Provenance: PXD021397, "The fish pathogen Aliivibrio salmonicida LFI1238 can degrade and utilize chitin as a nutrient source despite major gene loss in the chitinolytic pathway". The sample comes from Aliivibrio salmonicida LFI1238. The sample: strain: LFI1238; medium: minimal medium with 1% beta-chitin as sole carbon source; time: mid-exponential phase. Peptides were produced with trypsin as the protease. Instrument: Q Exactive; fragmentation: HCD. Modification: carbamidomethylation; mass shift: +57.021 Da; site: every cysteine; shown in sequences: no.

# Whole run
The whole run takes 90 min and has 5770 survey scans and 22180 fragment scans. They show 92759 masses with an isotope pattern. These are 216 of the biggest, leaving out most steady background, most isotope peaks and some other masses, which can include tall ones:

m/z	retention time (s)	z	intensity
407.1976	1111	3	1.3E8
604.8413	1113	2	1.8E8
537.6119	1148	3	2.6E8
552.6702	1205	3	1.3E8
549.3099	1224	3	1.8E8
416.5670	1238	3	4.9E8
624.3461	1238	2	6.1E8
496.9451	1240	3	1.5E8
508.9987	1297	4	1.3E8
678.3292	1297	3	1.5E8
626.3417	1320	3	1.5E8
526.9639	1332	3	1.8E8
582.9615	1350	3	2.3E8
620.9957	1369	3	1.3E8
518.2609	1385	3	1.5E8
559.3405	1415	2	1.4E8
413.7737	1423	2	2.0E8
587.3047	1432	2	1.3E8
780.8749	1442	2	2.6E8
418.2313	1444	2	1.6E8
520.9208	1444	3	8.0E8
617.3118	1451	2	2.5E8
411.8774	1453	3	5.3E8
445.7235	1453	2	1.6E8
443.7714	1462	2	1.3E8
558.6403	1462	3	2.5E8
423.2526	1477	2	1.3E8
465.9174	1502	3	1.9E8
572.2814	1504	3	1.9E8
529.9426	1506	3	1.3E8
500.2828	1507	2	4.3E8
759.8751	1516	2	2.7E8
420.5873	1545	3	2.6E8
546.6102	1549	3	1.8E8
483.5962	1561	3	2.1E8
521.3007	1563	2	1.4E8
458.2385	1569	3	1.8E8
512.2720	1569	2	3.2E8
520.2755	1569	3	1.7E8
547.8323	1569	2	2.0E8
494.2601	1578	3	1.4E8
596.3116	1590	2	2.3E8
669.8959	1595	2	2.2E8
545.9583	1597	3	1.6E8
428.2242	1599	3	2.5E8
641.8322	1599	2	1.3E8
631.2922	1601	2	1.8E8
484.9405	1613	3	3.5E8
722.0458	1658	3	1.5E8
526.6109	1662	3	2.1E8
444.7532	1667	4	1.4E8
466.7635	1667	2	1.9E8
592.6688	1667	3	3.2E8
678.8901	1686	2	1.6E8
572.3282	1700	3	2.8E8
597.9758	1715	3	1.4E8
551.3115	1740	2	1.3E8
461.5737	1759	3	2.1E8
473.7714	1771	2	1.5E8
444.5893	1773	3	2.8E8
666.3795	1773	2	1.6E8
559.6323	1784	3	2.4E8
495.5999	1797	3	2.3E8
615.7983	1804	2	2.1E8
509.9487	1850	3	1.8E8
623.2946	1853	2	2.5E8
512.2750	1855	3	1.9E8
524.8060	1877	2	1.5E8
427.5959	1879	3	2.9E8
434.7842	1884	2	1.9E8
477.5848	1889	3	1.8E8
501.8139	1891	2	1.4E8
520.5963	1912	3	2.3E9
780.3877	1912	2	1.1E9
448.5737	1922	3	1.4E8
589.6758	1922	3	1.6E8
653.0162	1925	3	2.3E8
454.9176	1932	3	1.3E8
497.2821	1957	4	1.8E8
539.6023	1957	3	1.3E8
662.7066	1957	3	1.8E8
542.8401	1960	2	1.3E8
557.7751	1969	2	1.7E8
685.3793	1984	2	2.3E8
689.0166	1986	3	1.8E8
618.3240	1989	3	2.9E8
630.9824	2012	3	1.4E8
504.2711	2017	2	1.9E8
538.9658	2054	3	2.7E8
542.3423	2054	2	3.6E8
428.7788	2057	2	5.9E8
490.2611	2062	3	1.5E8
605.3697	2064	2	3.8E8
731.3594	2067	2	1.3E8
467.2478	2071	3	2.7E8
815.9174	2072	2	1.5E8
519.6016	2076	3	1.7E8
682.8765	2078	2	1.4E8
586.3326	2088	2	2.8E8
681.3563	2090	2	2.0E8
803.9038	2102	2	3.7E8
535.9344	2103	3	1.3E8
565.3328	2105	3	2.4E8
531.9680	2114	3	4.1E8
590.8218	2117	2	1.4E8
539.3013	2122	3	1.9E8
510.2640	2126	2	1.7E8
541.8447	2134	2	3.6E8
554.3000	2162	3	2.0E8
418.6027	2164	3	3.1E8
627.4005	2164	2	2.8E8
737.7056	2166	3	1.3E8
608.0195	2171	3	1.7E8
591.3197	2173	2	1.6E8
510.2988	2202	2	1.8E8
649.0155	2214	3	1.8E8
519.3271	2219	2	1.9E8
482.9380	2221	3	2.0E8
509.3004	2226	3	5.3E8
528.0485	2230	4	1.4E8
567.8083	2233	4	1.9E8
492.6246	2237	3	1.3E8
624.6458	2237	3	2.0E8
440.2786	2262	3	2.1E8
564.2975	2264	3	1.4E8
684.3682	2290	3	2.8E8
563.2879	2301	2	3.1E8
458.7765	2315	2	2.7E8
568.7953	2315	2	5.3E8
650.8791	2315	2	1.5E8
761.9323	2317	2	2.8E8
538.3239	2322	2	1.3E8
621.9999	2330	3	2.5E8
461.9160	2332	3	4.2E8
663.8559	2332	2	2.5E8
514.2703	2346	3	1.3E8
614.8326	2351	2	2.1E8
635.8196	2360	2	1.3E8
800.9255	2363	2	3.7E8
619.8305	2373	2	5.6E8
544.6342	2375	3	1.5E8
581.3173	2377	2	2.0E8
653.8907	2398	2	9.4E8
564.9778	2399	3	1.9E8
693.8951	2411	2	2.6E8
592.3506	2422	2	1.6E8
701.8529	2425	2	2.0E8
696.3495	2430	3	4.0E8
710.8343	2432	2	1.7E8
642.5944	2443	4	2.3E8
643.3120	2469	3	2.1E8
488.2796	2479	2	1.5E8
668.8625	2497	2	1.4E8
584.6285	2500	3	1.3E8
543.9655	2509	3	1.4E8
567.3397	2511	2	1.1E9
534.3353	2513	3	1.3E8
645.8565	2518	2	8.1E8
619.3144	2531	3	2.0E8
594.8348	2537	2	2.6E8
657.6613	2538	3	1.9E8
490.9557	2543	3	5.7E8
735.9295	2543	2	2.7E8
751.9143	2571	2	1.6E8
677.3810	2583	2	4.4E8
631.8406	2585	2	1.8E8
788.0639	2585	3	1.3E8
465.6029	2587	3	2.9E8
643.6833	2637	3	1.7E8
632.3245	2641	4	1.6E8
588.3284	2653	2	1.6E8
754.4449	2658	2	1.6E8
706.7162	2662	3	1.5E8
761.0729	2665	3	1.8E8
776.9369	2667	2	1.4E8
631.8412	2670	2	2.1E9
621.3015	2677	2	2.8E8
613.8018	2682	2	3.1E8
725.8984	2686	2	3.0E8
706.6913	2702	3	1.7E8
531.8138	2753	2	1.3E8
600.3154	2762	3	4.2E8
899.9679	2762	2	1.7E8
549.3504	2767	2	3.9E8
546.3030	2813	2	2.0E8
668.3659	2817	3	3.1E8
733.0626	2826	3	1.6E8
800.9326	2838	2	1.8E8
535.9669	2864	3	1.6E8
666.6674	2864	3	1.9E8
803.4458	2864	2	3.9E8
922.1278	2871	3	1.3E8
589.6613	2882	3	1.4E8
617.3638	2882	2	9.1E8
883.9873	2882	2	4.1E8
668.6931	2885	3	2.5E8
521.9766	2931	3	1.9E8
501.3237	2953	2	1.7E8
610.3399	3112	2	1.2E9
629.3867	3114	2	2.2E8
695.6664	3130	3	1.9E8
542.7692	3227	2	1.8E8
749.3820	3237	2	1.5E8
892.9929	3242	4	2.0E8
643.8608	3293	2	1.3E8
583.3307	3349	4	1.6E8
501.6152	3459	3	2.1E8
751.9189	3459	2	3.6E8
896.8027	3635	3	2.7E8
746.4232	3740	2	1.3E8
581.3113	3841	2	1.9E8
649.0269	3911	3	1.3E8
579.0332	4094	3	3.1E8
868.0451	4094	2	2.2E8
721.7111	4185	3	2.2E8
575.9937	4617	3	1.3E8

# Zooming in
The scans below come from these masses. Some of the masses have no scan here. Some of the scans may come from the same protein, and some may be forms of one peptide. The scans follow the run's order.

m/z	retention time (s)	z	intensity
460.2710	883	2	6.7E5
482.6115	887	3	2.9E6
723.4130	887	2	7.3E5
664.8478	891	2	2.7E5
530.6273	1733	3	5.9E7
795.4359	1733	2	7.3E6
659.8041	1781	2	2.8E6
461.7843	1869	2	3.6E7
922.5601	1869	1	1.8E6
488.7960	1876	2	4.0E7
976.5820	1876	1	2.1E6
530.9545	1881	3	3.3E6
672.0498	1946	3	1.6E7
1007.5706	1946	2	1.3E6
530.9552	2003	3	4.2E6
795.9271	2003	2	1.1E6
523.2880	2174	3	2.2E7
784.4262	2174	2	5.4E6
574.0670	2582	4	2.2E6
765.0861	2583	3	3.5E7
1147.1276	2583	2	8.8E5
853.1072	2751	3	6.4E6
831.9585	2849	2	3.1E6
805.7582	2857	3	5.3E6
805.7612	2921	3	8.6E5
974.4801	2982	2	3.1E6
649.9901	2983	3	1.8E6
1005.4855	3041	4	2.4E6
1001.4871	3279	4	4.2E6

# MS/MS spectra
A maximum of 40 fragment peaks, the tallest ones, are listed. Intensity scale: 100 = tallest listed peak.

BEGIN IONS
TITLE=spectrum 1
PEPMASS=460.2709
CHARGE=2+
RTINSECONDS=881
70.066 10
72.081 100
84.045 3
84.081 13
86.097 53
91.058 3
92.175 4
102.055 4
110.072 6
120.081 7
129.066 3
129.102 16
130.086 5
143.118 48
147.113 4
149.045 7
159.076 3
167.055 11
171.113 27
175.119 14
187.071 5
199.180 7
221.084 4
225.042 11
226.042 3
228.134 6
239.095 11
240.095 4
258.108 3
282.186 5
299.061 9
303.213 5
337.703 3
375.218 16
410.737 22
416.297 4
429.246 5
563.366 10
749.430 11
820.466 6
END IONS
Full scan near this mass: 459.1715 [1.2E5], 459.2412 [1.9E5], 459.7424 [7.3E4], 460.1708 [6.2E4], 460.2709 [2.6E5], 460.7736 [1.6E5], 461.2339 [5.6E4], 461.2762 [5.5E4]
Ion assignments:
m/z 72.081: imm V
m/z 84.045: imm E-18
m/z 84.081: imm K-17
m/z 86.097: imm L/I
m/z 102.055: imm E
m/z 120.081: imm F
m/z 129.066: int AG
m/z 143.118: a2
m/z 159.076: int GE-28
m/z 171.113: b2
m/z 175.119: y1
m/z 187.071: int GE
m/z 228.134: b3
m/z 258.108: int AGE
m/z 282.186: y4(2+)
m/z 303.213: y2
m/z 337.703: y5-18(2+)
m/z 375.218: y6(2+)
m/z 410.737: y7(2+)
m/z 416.297: y3
m/z 563.366: y4
m/z 749.430: y6
m/z 820.466: y7
Leading candidate: VAGEFIKR
Chance of being right: 99%
Runners-up: none close
Source protein: Aminotransferase (aspC, B6EMI6)

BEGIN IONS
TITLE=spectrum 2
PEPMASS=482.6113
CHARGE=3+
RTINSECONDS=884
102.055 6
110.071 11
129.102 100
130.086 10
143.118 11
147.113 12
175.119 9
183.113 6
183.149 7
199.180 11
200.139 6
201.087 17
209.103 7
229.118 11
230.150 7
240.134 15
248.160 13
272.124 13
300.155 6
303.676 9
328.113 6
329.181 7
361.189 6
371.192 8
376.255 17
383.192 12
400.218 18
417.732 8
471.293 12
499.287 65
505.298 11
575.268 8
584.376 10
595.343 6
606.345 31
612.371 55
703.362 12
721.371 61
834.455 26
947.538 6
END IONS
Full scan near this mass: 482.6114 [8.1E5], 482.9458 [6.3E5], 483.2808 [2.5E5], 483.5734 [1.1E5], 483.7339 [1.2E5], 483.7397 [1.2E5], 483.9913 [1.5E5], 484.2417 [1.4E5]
Ion assignments:
m/z 102.055: imm E
m/z 129.102: y1-18
m/z 130.086: y1-17
m/z 147.113: y1
m/z 183.113: b2-17
m/z 200.139: b2
m/z 201.087: int AE
m/z 229.118: int LD
m/z 230.150: y2-18
m/z 248.160: y2
m/z 272.124: int AEA
m/z 300.155: int EAV
m/z 303.676: y5(2+)
m/z 329.181: b3
m/z 361.189: y6(2+)
m/z 371.192: int AEAV
m/z 376.255: y3
m/z 383.192: b4-17
m/z 400.218: b4
m/z 417.732: y7(2+)
m/z 471.293: a5
m/z 499.287: b5
m/z 505.298: y4
m/z 584.376: a6
m/z 595.343: b6-17
m/z 606.345: y5
m/z 612.371: b6
m/z 703.362: y6-18
m/z 721.371: y6
m/z 834.455: y7
m/z 947.538: y8
Leading candidate: KAEAVLLDTEKTK
Chance of being right: 99%
Runners-up: none close
Source protein: Aminotransferase (aspC, B6EMI6)

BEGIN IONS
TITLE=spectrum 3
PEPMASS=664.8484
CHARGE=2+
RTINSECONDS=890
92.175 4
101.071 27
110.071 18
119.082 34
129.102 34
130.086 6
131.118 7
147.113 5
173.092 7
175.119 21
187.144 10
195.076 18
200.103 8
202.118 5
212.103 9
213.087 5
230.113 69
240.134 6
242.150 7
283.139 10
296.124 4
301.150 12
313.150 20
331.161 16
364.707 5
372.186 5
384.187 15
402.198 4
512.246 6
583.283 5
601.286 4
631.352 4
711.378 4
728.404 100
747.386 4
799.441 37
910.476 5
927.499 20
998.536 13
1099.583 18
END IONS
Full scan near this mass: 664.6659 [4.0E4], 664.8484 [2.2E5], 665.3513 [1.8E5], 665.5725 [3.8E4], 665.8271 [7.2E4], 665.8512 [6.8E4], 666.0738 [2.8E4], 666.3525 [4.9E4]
Ion assignments:
m/z 101.071: imm Q
m/z 173.092: int TA
m/z 175.119: y1
m/z 200.103: int AQ
m/z 202.118: a2
m/z 212.103: b2-18
m/z 213.087: b2-17
m/z 230.113: b2
m/z 242.150: int GAL
m/z 283.139: int APGG
m/z 301.150: int QTA
m/z 313.150: b3-18
m/z 331.161: b3
m/z 364.707: y8(2+)
m/z 372.186: int TAQA
m/z 384.187: b4-18
m/z 402.198: b4
m/z 512.246: b5-18
m/z 583.283: b6-18
m/z 631.352: y7
m/z 711.378: y8-17
m/z 728.404: y8
m/z 799.441: y9
m/z 910.476: y10-17
m/z 927.499: y10
m/z 998.536: y11
m/z 1099.583: y12
Leading candidate: TQTAQAPGGTGALR
Chance of being right: 99%
Runners-up: none close
Source protein: Aminotransferase (aspC, B6EMI6)

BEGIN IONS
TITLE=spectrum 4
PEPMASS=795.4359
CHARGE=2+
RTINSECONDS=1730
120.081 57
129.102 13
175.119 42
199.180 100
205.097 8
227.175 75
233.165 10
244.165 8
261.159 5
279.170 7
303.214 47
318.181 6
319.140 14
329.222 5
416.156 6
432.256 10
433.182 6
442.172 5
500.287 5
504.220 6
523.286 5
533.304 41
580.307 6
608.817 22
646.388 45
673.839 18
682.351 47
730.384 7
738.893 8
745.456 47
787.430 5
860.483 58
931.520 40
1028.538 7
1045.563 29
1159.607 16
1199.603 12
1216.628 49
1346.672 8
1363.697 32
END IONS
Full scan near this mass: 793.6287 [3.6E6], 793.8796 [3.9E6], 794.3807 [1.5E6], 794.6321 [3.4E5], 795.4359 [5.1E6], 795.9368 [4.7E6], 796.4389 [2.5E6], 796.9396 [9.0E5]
Ion assignments:
m/z 120.081: imm F
m/z 175.119: y1
m/z 199.180: a2
m/z 205.097: int FG
m/z 227.175: b2
m/z 233.165: int LF-28
m/z 261.159: int LF
m/z 303.214: y2
m/z 318.181: int LFG
m/z 319.140: int FGN
m/z 432.256: y3
m/z 433.182: int FGNN
m/z 523.286: y9(2+)
m/z 533.304: y4
m/z 580.307: y10(2+)
m/z 608.817: y11(2+)
m/z 646.388: y5
m/z 673.839: y12-17(2+)
m/z 682.351: y12(2+)
m/z 730.384: b7
m/z 738.893: y13(2+)
m/z 745.456: y6
m/z 860.483: y7
m/z 931.520: y8
m/z 1028.538: y9-17
m/z 1045.563: y9
m/z 1159.607: y10
m/z 1199.603: y11-17
m/z 1216.628: y11
m/z 1346.672: y12-17
m/z 1363.697: y12
Leading candidate: LLFGNNADVITEKR
Chance of being right: 99%
Runners-up: none close
Source protein: Aminotransferase (aspC, B6EMI6)

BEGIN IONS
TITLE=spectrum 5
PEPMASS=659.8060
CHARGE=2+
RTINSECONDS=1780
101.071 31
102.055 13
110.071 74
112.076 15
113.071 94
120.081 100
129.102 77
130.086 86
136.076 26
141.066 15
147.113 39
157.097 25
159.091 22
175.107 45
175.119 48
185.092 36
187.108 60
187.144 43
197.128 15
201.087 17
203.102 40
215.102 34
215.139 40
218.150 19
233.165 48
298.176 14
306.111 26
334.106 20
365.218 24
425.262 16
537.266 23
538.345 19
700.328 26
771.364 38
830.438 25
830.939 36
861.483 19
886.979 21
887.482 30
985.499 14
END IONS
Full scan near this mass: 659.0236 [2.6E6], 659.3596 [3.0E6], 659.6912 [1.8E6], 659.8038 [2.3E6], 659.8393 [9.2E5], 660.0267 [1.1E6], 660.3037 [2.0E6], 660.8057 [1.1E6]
Ion assignments:
m/z 101.071: a1
m/z 120.081: imm F
m/z 129.102: y1-18
m/z 130.086: y1-17
m/z 147.113: y1
Leading candidate: QNGM[+15.9949]FSFSGLSK
Chance of being right: 60%
Runners-up: none close
Source protein: Aminotransferase (aspC, B6EMI6), if the peptide is right

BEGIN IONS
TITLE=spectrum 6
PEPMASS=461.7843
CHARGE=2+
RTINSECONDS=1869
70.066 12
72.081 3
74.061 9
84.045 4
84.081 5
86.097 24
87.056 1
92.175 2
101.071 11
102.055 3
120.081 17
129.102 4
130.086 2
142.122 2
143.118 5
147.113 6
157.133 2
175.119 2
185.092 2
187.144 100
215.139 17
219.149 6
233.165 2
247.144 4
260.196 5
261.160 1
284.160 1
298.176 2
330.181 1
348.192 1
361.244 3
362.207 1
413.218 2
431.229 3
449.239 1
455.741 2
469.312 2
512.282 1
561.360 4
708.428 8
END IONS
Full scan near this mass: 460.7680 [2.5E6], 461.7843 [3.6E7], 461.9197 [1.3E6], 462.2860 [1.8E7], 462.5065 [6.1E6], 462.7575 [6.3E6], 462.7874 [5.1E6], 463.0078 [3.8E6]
Ion assignments:
m/z 72.081: imm V
m/z 74.061: a1
m/z 84.081: imm K-17
m/z 86.097: imm L/I
m/z 120.081: imm F
m/z 129.102: y1-18
m/z 130.086: y1-17
m/z 147.113: y1
m/z 187.144: a2
m/z 215.139: b2
m/z 219.149: int FV-28
m/z 233.165: int LF-28
m/z 247.144: int FV
m/z 260.196: y2
m/z 261.160: int LF
m/z 330.181: int FVT-18
m/z 348.192: int FVT
m/z 361.244: y3
m/z 362.207: b3
m/z 449.239: int FVTT
m/z 561.360: y5
m/z 708.428: y6
Leading candidate: TLFVTTLK
Chance of being right: 99%
Runners-up: none close
Source protein: Aminotransferase (aspC, B6EMI6)

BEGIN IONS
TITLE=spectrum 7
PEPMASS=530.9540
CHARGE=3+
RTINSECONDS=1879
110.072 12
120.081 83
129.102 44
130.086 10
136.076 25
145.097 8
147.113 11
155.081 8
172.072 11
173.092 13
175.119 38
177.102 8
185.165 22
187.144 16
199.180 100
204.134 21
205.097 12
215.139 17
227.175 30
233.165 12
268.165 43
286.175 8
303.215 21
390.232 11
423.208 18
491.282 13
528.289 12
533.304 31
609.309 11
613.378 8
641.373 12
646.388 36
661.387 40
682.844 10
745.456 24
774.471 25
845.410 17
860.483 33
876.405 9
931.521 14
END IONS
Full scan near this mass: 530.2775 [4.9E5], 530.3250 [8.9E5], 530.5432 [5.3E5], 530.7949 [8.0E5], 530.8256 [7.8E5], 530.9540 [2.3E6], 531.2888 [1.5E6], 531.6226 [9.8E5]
Against scan 4, this peptide measures about 0.98 Da heavier. Shared peaks include that scan's b2, y1, y2, y4, y5, y6, y7 and y8. Moved by the same mass, divided by the ion's charge: that scan's y11(2+) to 609.309, y12(2+) to 682.844.
Ion assignments:
m/z 120.081: imm F
m/z 172.072: int GN
m/z 175.119: y1
m/z 177.102: int FG-28
m/z 187.144: int IT-28
m/z 199.180: a2
m/z 205.097: int FG
m/z 215.139: int IT
m/z 227.175: b2
m/z 303.215: y2
m/z 533.304: y4
m/z 609.309: y11(2+)
m/z 646.388: y5
m/z 682.844: y12(2+)
m/z 745.456: y6
m/z 860.483: y7
m/z 931.521: y8
Leading candidate: LLFGNN[+0.9840]ADVITEKR
Chance of being right: 50%
Runners-up: LLFGN[+0.9840]NADVITEKR (prob. 45%)
Positional isomers that this scan does not fully resolve.
Source protein: Aminotransferase (aspC, B6EMI6)

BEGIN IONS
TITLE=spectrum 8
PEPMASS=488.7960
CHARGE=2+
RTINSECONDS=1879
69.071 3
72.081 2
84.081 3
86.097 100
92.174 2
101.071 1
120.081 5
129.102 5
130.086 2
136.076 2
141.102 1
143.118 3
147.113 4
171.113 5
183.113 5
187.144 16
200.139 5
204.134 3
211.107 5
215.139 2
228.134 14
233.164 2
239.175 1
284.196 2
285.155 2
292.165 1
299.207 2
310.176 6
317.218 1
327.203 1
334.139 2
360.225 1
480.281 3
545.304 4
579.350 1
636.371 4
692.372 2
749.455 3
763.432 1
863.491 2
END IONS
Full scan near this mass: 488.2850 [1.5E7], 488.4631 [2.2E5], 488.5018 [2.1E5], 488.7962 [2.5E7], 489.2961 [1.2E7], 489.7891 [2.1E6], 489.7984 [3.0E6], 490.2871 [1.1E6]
Ion assignments:
m/z 72.081: imm V
m/z 84.081: imm K-17
m/z 86.097: imm L/I
m/z 129.102: y1-18
m/z 130.086: y1-17
m/z 136.076: imm Y
m/z 143.118: int LG-28
m/z 147.113: y1
m/z 171.113: int LG
m/z 200.139: a2
m/z 211.107: b2-17
m/z 228.134: b2
m/z 285.155: int NLG
m/z 292.165: y2-18
m/z 310.176: y2
m/z 327.203: int LGVG
m/z 480.281: y4
m/z 579.350: y5
m/z 636.371: y6
m/z 749.455: y7
m/z 863.491: y8
Leading candidate: INLGVGIYK
Chance of being right: 99%
Runners-up: none close
Source protein: Aminotransferase (aspC, B6EMI6)

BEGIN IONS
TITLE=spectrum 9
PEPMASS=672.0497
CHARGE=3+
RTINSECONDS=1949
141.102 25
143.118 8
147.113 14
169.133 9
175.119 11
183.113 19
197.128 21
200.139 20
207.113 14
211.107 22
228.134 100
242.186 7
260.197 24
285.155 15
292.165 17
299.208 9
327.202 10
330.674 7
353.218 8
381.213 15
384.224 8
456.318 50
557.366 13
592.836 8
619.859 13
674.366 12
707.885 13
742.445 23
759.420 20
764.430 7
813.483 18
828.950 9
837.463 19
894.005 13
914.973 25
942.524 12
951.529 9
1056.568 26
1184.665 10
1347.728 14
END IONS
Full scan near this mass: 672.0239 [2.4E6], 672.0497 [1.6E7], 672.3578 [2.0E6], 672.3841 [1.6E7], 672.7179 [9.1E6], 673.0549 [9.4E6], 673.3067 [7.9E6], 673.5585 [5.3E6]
Relative to scan 8, this peptide measures about 1037.55 Da heavier. The peaks in common include scan 8's b2 and y1. Shifted by that mass: scan 8's y2 to 1347.728 (y12 here).
Ion assignments:
m/z 147.113: y1
m/z 169.133: int PV-28
m/z 197.128: int PV
m/z 200.139: a2
m/z 211.107: b2-17
m/z 228.134: b2
m/z 242.186: y2-18
m/z 260.197: y2
m/z 285.155: int NLG
m/z 292.165: int YK
m/z 327.202: int LGVG
m/z 381.213: b4-17
m/z 384.224: int NLGV
m/z 456.318: y4
m/z 557.366: y5
m/z 592.836: y11(2+)
m/z 674.366: y12(2+)
m/z 742.445: y7
m/z 759.420: y14(2+)
m/z 813.483: y8
m/z 828.950: y16-17(2+)
m/z 837.463: y16(2+)
m/z 894.005: y17(2+)
m/z 942.524: y9
m/z 1056.568: y10
m/z 1184.665: y11
m/z 1347.728: y12
Leading candidate: INLGVGIYKNEAGQTPVLK
Chance of being right: 99%
Runners-up: none close
Source protein: Aminotransferase (aspC, B6EMI6)

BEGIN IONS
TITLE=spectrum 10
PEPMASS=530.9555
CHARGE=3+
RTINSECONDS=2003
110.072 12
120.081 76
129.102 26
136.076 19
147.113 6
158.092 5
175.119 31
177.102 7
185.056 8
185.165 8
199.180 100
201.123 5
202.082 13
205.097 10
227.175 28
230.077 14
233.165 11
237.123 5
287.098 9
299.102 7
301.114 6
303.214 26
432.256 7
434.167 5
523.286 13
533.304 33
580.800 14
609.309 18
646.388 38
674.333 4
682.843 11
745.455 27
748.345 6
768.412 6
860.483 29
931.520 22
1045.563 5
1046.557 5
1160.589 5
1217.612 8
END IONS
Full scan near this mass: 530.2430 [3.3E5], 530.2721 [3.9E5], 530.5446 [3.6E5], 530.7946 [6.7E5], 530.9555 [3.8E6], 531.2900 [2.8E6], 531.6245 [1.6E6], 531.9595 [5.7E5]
Against scan 4, this peptide measures about 0.99 Da heavier. Recurring here: that scan's y3, y4, y5, y6, y7, y8, y9 and y9(2+). Shifted by that mass, divided by the ion's charge: scan 4's y10 to 1160.589, y10(2+) to 580.800, y11 to 1217.612, y11(2+) to 609.309, y12(2+) to 682.843.
Ion assignments:
m/z 120.081: imm F
m/z 158.092: y1-17
m/z 175.119: y1
m/z 177.102: int FG-28
m/z 199.180: a2
m/z 202.082: int N[+0.9840]N-28
m/z 205.097: int FG
m/z 227.175: b2
m/z 230.077: int N[+0.9840]N
m/z 287.098: int GN[+0.9840]N
m/z 301.114: int N[+0.9840]NA
m/z 303.214: y2
m/z 432.256: y3
m/z 434.167: int FGN[+0.9840]N
m/z 523.286: y9(2+)
m/z 533.304: y4
m/z 580.800: y10(2+)
m/z 609.309: y11(2+)
m/z 646.388: y5
m/z 674.333: y12-17(2+)
m/z 682.843: y12(2+)
m/z 745.455: y6
m/z 860.483: y7
m/z 931.520: y8
m/z 1045.563: y9
m/z 1046.557: y9+i
m/z 1160.589: y10
m/z 1217.612: y11
Leading candidate: LLFGN[+0.9840]NADVITEKR
Chance of being right: 95%
Runners-up: none close
Source protein: Aminotransferase (aspC, B6EMI6)

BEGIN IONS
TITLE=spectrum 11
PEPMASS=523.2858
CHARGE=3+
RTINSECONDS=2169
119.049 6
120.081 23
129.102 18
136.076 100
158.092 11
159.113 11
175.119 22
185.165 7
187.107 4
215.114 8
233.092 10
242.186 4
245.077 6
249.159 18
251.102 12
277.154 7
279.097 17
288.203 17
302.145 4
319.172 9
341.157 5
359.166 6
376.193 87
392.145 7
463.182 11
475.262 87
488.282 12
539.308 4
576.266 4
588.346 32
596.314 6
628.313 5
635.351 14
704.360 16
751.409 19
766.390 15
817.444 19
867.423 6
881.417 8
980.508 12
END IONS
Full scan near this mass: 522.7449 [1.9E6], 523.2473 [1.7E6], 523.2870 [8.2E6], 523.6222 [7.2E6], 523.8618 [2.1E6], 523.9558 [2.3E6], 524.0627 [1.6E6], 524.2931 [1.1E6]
Ion assignments:
m/z 120.081: imm F
m/z 136.076: imm Y
m/z 158.092: y1-17
m/z 175.119: y1
m/z 215.114: y2-17
m/z 242.186: b2
m/z 245.077: int DE
m/z 249.159: int IY-28
m/z 277.154: int IY
m/z 302.145: y3-17
m/z 319.172: y3
m/z 359.166: y4-17
m/z 376.193: y4
m/z 392.145: int DEF
m/z 463.182: int DEFA
m/z 475.262: y5
m/z 588.346: y6
m/z 704.360: b6
m/z 751.409: y7
m/z 817.444: b7
m/z 980.508: b8
Leading candidate: LKDEFAIYIVGSGR
Chance of being right: 98%
Runners-up: none close
Source protein: Aminotransferase (aspC, B6EMI6)

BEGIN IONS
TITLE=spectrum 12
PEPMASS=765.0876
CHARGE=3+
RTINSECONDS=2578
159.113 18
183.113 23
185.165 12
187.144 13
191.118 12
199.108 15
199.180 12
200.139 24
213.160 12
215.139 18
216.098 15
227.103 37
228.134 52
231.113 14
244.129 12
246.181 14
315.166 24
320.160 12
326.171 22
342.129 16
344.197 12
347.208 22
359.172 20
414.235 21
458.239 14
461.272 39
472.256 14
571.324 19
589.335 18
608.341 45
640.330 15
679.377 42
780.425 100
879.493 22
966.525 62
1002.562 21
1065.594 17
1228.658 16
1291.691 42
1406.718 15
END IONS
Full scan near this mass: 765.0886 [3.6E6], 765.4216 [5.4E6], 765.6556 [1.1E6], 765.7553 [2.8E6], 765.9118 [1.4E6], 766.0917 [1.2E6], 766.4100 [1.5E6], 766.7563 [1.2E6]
Ion assignments:
m/z 185.165: int LV-28
m/z 187.144: int TL-28
m/z 199.108: int PE-28
m/z 200.139: a3
m/z 213.160: int LV
m/z 215.139: int TL
m/z 216.098: int SQ
m/z 227.103: int PE
m/z 228.134: b3
m/z 244.129: int KD
m/z 246.181: y2
m/z 315.166: int AKD
m/z 320.160: int AFT
m/z 326.171: int PEV
m/z 342.129: int DPE
m/z 414.235: int VAKD
m/z 458.239: b5-18
m/z 461.272: y4
m/z 571.324: b6-18
m/z 589.335: b6
m/z 608.341: y5
m/z 679.377: y6
m/z 780.425: y7
m/z 879.493: y8
m/z 966.525: y9
m/z 1002.562: b10
m/z 1065.594: y10
m/z 1228.658: b12
m/z 1291.691: y12
m/z 1406.718: y13
Leading candidate: VGAFTLVAKDPEVSVTAFSQVK
Chance of being right: 99%
Runners-up: none close
Source protein: Aminotransferase (aspC, B6EMI6)

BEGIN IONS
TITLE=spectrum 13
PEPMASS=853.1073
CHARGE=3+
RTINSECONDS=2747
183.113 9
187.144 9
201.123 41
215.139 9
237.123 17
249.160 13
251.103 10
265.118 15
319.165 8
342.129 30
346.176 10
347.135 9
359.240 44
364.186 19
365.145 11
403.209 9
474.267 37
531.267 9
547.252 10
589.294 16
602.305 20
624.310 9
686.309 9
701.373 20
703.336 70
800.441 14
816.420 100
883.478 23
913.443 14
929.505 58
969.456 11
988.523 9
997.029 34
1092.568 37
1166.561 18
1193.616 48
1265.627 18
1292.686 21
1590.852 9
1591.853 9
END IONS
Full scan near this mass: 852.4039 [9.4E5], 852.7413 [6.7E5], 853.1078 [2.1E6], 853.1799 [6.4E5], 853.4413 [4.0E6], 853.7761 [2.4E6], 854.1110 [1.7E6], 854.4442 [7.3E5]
Ion assignments:
m/z 183.113: b2-18
m/z 201.123: b2
m/z 237.123: int TY-28
m/z 251.103: int YS
m/z 265.118: int TY
m/z 346.176: b3-18
m/z 347.135: int YSN-18
m/z 359.240: y3
m/z 364.186: b3
m/z 365.145: int YSN
m/z 403.209: int PPAH
m/z 474.267: y4
m/z 531.267: int PPAHGA
m/z 547.252: b5-18
m/z 589.294: y5
m/z 624.310: b13-18(2+)
m/z 686.309: y6-17
m/z 703.336: y6
m/z 816.420: y7
m/z 929.505: y8
m/z 988.523: y19-17(2+)
m/z 997.029: y19(2+)
m/z 1092.568: y9
m/z 1166.561: b12
m/z 1193.616: y10
m/z 1265.627: b13
m/z 1292.686: y11
m/z 1590.852: y15
m/z 1591.853: y15+i
Leading candidate: SIYSNPPAHGAAVVTYILNDDALR
Chance of being right: 99%
Runners-up: none close
Source protein: Aminotransferase (aspC, B6EMI6)

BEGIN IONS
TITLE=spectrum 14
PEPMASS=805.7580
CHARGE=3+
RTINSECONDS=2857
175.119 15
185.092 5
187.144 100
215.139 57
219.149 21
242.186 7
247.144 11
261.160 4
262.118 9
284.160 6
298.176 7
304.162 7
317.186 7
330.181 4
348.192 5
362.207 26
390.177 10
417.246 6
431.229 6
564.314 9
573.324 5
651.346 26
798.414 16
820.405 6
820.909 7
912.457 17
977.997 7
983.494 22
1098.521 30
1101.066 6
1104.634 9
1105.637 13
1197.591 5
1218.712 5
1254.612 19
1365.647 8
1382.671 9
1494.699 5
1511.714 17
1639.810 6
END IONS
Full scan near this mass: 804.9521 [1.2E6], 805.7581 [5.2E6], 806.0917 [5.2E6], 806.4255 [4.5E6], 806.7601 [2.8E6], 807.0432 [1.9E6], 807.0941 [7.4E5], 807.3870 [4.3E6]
Compared with scan 6, this peptide measures about 1492.70 Da heavier. Shared peaks include that scan's b2 and b3. Moved by the same mass: that scan's y1 to 1639.810 (y14 here).
Ion assignments:
m/z 175.119: y1
m/z 187.144: a2
m/z 215.139: b2
m/z 219.149: int FV-28
m/z 242.186: int LK
m/z 247.144: int FV
m/z 261.160: int LF
m/z 262.118: int NF
m/z 304.162: y2
m/z 330.181: int FVT-18
m/z 348.192: int FVT
m/z 362.207: b3
m/z 417.246: y3
m/z 564.314: y4
m/z 651.346: y5
m/z 798.414: y6
m/z 820.405: y14(2+)
m/z 820.909: y14(2+)+i
m/z 912.457: y7
m/z 977.997: y17(2+)
m/z 983.494: y8
m/z 1098.521: y9
m/z 1101.066: y19(2+)
m/z 1197.591: y10
m/z 1254.612: y11
m/z 1365.647: y12-17
m/z 1382.671: y12
m/z 1511.714: y13
m/z 1639.810: y14
Leading candidate: TLFVTTLKEQGVDANFSFIER
Chance of being right: 99%
Runners-up: none close
Source protein: Aminotransferase (aspC, B6EMI6)

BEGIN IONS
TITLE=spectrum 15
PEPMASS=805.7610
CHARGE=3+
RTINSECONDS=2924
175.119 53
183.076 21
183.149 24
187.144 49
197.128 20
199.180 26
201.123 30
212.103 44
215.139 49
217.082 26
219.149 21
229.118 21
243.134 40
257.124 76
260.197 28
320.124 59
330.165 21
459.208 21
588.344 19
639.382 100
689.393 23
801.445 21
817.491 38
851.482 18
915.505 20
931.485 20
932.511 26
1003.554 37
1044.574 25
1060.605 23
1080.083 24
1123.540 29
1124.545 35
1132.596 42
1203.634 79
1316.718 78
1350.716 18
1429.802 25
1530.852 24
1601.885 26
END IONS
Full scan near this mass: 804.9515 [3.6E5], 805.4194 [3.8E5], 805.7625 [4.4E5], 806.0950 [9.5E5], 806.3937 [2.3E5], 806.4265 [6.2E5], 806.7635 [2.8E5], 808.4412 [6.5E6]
Ion assignments:
m/z 175.119: y1
m/z 187.144: a2
m/z 197.128: b2-18
m/z 215.139: b2
Leading candidate: TLFVTTLKEQGVDANFSFIER
Chance of being right: 60%
Runners-up: none close
Source protein: Aminotransferase (aspC, B6EMI6), if the peptide is right

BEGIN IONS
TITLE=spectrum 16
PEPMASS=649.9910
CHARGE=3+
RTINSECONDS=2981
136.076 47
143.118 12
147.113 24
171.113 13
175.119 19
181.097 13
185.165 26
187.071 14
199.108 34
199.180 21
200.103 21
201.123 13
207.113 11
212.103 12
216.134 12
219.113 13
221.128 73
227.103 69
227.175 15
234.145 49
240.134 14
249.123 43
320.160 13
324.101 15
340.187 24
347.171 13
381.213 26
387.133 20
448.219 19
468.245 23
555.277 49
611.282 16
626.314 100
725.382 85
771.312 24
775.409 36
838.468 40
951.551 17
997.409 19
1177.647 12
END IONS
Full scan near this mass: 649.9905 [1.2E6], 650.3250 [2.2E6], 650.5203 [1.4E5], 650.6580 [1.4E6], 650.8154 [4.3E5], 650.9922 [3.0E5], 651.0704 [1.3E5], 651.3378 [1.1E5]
Ion assignments:
m/z 136.076: imm Y
m/z 143.118: int VA-28
m/z 147.113: y1
m/z 171.113: int VA
m/z 199.108: int PE-28
m/z 199.180: int LL-28
m/z 200.103: int AQ
m/z 216.134: y2-18
m/z 219.113: int FA
m/z 221.128: a2
m/z 227.103: int PE
m/z 227.175: int LL
m/z 234.145: y2
m/z 249.123: b2
m/z 320.160: b3
m/z 324.101: int YC
m/z 340.187: int PEL
m/z 347.171: int FAQ
m/z 381.213: y3
m/z 387.133: int CPE
m/z 448.219: b4
m/z 468.245: y4
m/z 555.277: y5
m/z 611.282: b5
m/z 626.314: y6
m/z 725.382: y7
m/z 771.312: b6
m/z 838.468: y8
m/z 951.551: y9
m/z 997.409: b8
m/z 1177.647: y11
Leading candidate: TFAQYCPELLVASSFSK
Chance of being right: 99%
Runners-up: none close
Source protein: Aminotransferase (aspC, B6EMI6)

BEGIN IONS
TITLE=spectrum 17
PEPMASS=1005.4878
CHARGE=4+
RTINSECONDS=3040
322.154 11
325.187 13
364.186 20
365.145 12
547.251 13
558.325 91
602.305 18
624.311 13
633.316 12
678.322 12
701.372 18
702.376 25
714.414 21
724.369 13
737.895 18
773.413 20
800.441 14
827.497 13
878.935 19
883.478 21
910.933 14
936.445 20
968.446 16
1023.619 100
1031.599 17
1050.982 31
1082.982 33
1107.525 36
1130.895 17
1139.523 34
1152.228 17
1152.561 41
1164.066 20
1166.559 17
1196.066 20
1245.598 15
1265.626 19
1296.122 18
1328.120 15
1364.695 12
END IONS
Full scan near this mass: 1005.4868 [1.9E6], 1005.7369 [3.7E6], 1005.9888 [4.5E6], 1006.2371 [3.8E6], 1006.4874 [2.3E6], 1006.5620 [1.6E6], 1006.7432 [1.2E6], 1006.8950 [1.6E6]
Against scan 13, the neutral mass is about 1461.62 Da heavier. Recurring here: scan 13's b3, b12 and b13.
Ion assignments:
m/z 322.154: y2
m/z 364.186: b3
m/z 365.145: int YSN
m/z 547.251: b5-18
m/z 624.311: b13-18(2+)
m/z 633.316: b13(2+)
m/z 678.322: y5
m/z 724.369: b15-18(2+)
m/z 878.935: y14-64(2+)
m/z 910.933: y14(2+)
m/z 936.445: y15-64(2+)
m/z 968.446: y15(2+)
m/z 1050.982: y17-64(2+)
m/z 1082.982: y17(2+)
m/z 1107.525: y18-64(2+)
m/z 1139.523: y18(2+)
m/z 1152.228: y30(3+)
m/z 1152.561: y30(3+)+i
m/z 1164.066: y19-64(2+)
m/z 1166.559: b12
m/z 1196.066: y19(2+)
m/z 1265.626: b13
m/z 1296.122: y21-64(2+)
m/z 1328.120: y21(2+)
m/z 1364.695: b14
Leading candidate: SIYSNPPAHGAAVVTYILNDDALRTEWEQEVQEM[+15.9949]R
Chance of being right: 90%
Runners-up: none close
Source protein: Aminotransferase (aspC, B6EMI6)
Likely interfering peptide: VIIAGAGGAAHLPGM[+15.9949]AAAFTSIPVLGVPVQSK, 3+, precursor 1006.23. Ions: y5 558.325, y7 714.414, y8 827.497, y10 1023.619, b12 1031.599

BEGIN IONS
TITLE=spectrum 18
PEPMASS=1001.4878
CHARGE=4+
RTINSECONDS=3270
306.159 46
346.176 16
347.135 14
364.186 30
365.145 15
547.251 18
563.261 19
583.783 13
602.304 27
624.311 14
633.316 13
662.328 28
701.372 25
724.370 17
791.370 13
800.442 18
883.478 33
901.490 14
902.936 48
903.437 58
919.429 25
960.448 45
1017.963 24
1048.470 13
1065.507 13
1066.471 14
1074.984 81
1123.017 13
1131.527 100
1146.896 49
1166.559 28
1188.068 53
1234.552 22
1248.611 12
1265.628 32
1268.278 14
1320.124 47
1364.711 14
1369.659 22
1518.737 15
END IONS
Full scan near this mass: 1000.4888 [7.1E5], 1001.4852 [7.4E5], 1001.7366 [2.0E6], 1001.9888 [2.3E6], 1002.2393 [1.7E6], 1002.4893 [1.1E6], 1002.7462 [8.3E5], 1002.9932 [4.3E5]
Against scan 17, the neutral mass is about 16.00 Da lighter. Recurring here: scan 17's b3, b12, b13 and b13(2+). Shifted by that mass, divided by the ion's charge: scan 17's y2 to 306.159, y5 to 662.328, y14(2+) to 902.936, y15(2+) to 960.448, y17(2+) to 1074.984.
Ion assignments:
m/z 306.159: y2
m/z 346.176: b3-18
m/z 347.135: int YSN-18
m/z 364.186: b3
m/z 365.145: int YSN
m/z 547.251: b5-18
m/z 563.261: y4
m/z 583.783: b12(2+)
m/z 624.311: b13-18(2+)
m/z 633.316: b13(2+)
m/z 662.328: y5
m/z 724.370: b15-18(2+)
m/z 791.370: y6
m/z 902.936: y14(2+)
m/z 903.437: y14(2+)+i
m/z 919.429: y7
m/z 960.448: y15(2+)
m/z 1017.963: y16(2+)
m/z 1048.470: y8
m/z 1066.471: y17-17(2+)
m/z 1074.984: y17(2+)
m/z 1123.017: y18-17(2+)
m/z 1131.527: y18(2+)
m/z 1146.896: y30(3+)
m/z 1166.559: b12
m/z 1188.068: y19(2+)
m/z 1234.552: y9
m/z 1248.611: b13-17
m/z 1265.628: b13
m/z 1268.278: y33(3+)
m/z 1320.124: y21(2+)
m/z 1369.659: y22(2+)
m/z 1518.737: y26(2+)
Leading candidate: SIYSNPPAHGAAVVTYILNDDALRTEWEQEVQEMR
Chance of being right: 99%
Runners-up: none close
Source protein: Aminotransferase (aspC, B6EMI6)

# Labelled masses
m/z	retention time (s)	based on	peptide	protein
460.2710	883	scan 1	VAGEFIKR	aspC
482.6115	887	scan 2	KAEAVLLDTEKTK	aspC
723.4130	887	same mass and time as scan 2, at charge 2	KAEAVLLDTEKTK	aspC
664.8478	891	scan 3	TQTAQAPGGTGALR	aspC
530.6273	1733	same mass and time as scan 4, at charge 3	LLFGNNADVITEKR	aspC
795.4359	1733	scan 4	LLFGNNADVITEKR	aspC
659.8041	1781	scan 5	QNGM[+15.9949]FSFSGLSK (uncertain)	aspC, if the peptide is right
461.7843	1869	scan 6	TLFVTTLK	aspC
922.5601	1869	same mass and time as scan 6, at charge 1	TLFVTTLK	aspC
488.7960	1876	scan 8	INLGVGIYK	aspC
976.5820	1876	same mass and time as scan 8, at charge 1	INLGVGIYK	aspC
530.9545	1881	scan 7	LLFGNN[+0.9840]ADVITEKR (site uncertain)	aspC
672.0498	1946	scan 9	INLGVGIYKNEAGQTPVLK	aspC
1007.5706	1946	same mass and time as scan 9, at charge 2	INLGVGIYKNEAGQTPVLK	aspC
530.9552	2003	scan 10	LLFGN[+0.9840]NADVITEKR	aspC
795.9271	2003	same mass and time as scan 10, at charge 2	LLFGN[+0.9840]NADVITEKR	aspC
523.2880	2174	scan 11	LKDEFAIYIVGSGR	aspC
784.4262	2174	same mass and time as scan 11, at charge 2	LKDEFAIYIVGSGR	aspC
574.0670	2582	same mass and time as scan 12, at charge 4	VGAFTLVAKDPEVSVTAFSQVK	aspC
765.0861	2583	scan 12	VGAFTLVAKDPEVSVTAFSQVK	aspC
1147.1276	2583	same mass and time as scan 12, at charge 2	VGAFTLVAKDPEVSVTAFSQVK	aspC
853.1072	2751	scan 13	SIYSNPPAHGAAVVTYILNDDALR	aspC
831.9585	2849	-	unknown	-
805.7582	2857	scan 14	TLFVTTLKEQGVDANFSFIER	aspC
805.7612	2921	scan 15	TLFVTTLKEQGVDANFSFIER (uncertain)	aspC, if the peptide is right
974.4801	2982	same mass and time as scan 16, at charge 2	TFAQYCPELLVASSFSK	aspC
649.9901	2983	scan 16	TFAQYCPELLVASSFSK	aspC
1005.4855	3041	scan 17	SIYSNPPAHGAAVVTYILNDDALRTEWEQEVQEM[+15.9949]R	aspC
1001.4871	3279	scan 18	SIYSNPPAHGAAVVTYILNDDALRTEWEQEVQEMR	aspC

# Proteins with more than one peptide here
- Scans 1, 2, 3, 4, 6, 7, 8, 9, 10, 11, 12, 13, 14, 16, 17 and 18: 13 peptides of Aminotransferase (aspC, B6EMI6). These scans cover residues 32-50, 54-66, 84-119, 233-249, 258-279, 284-318, 326-346 and 364-377 of its 399 residues. Scans 5 and 15 may belong here too.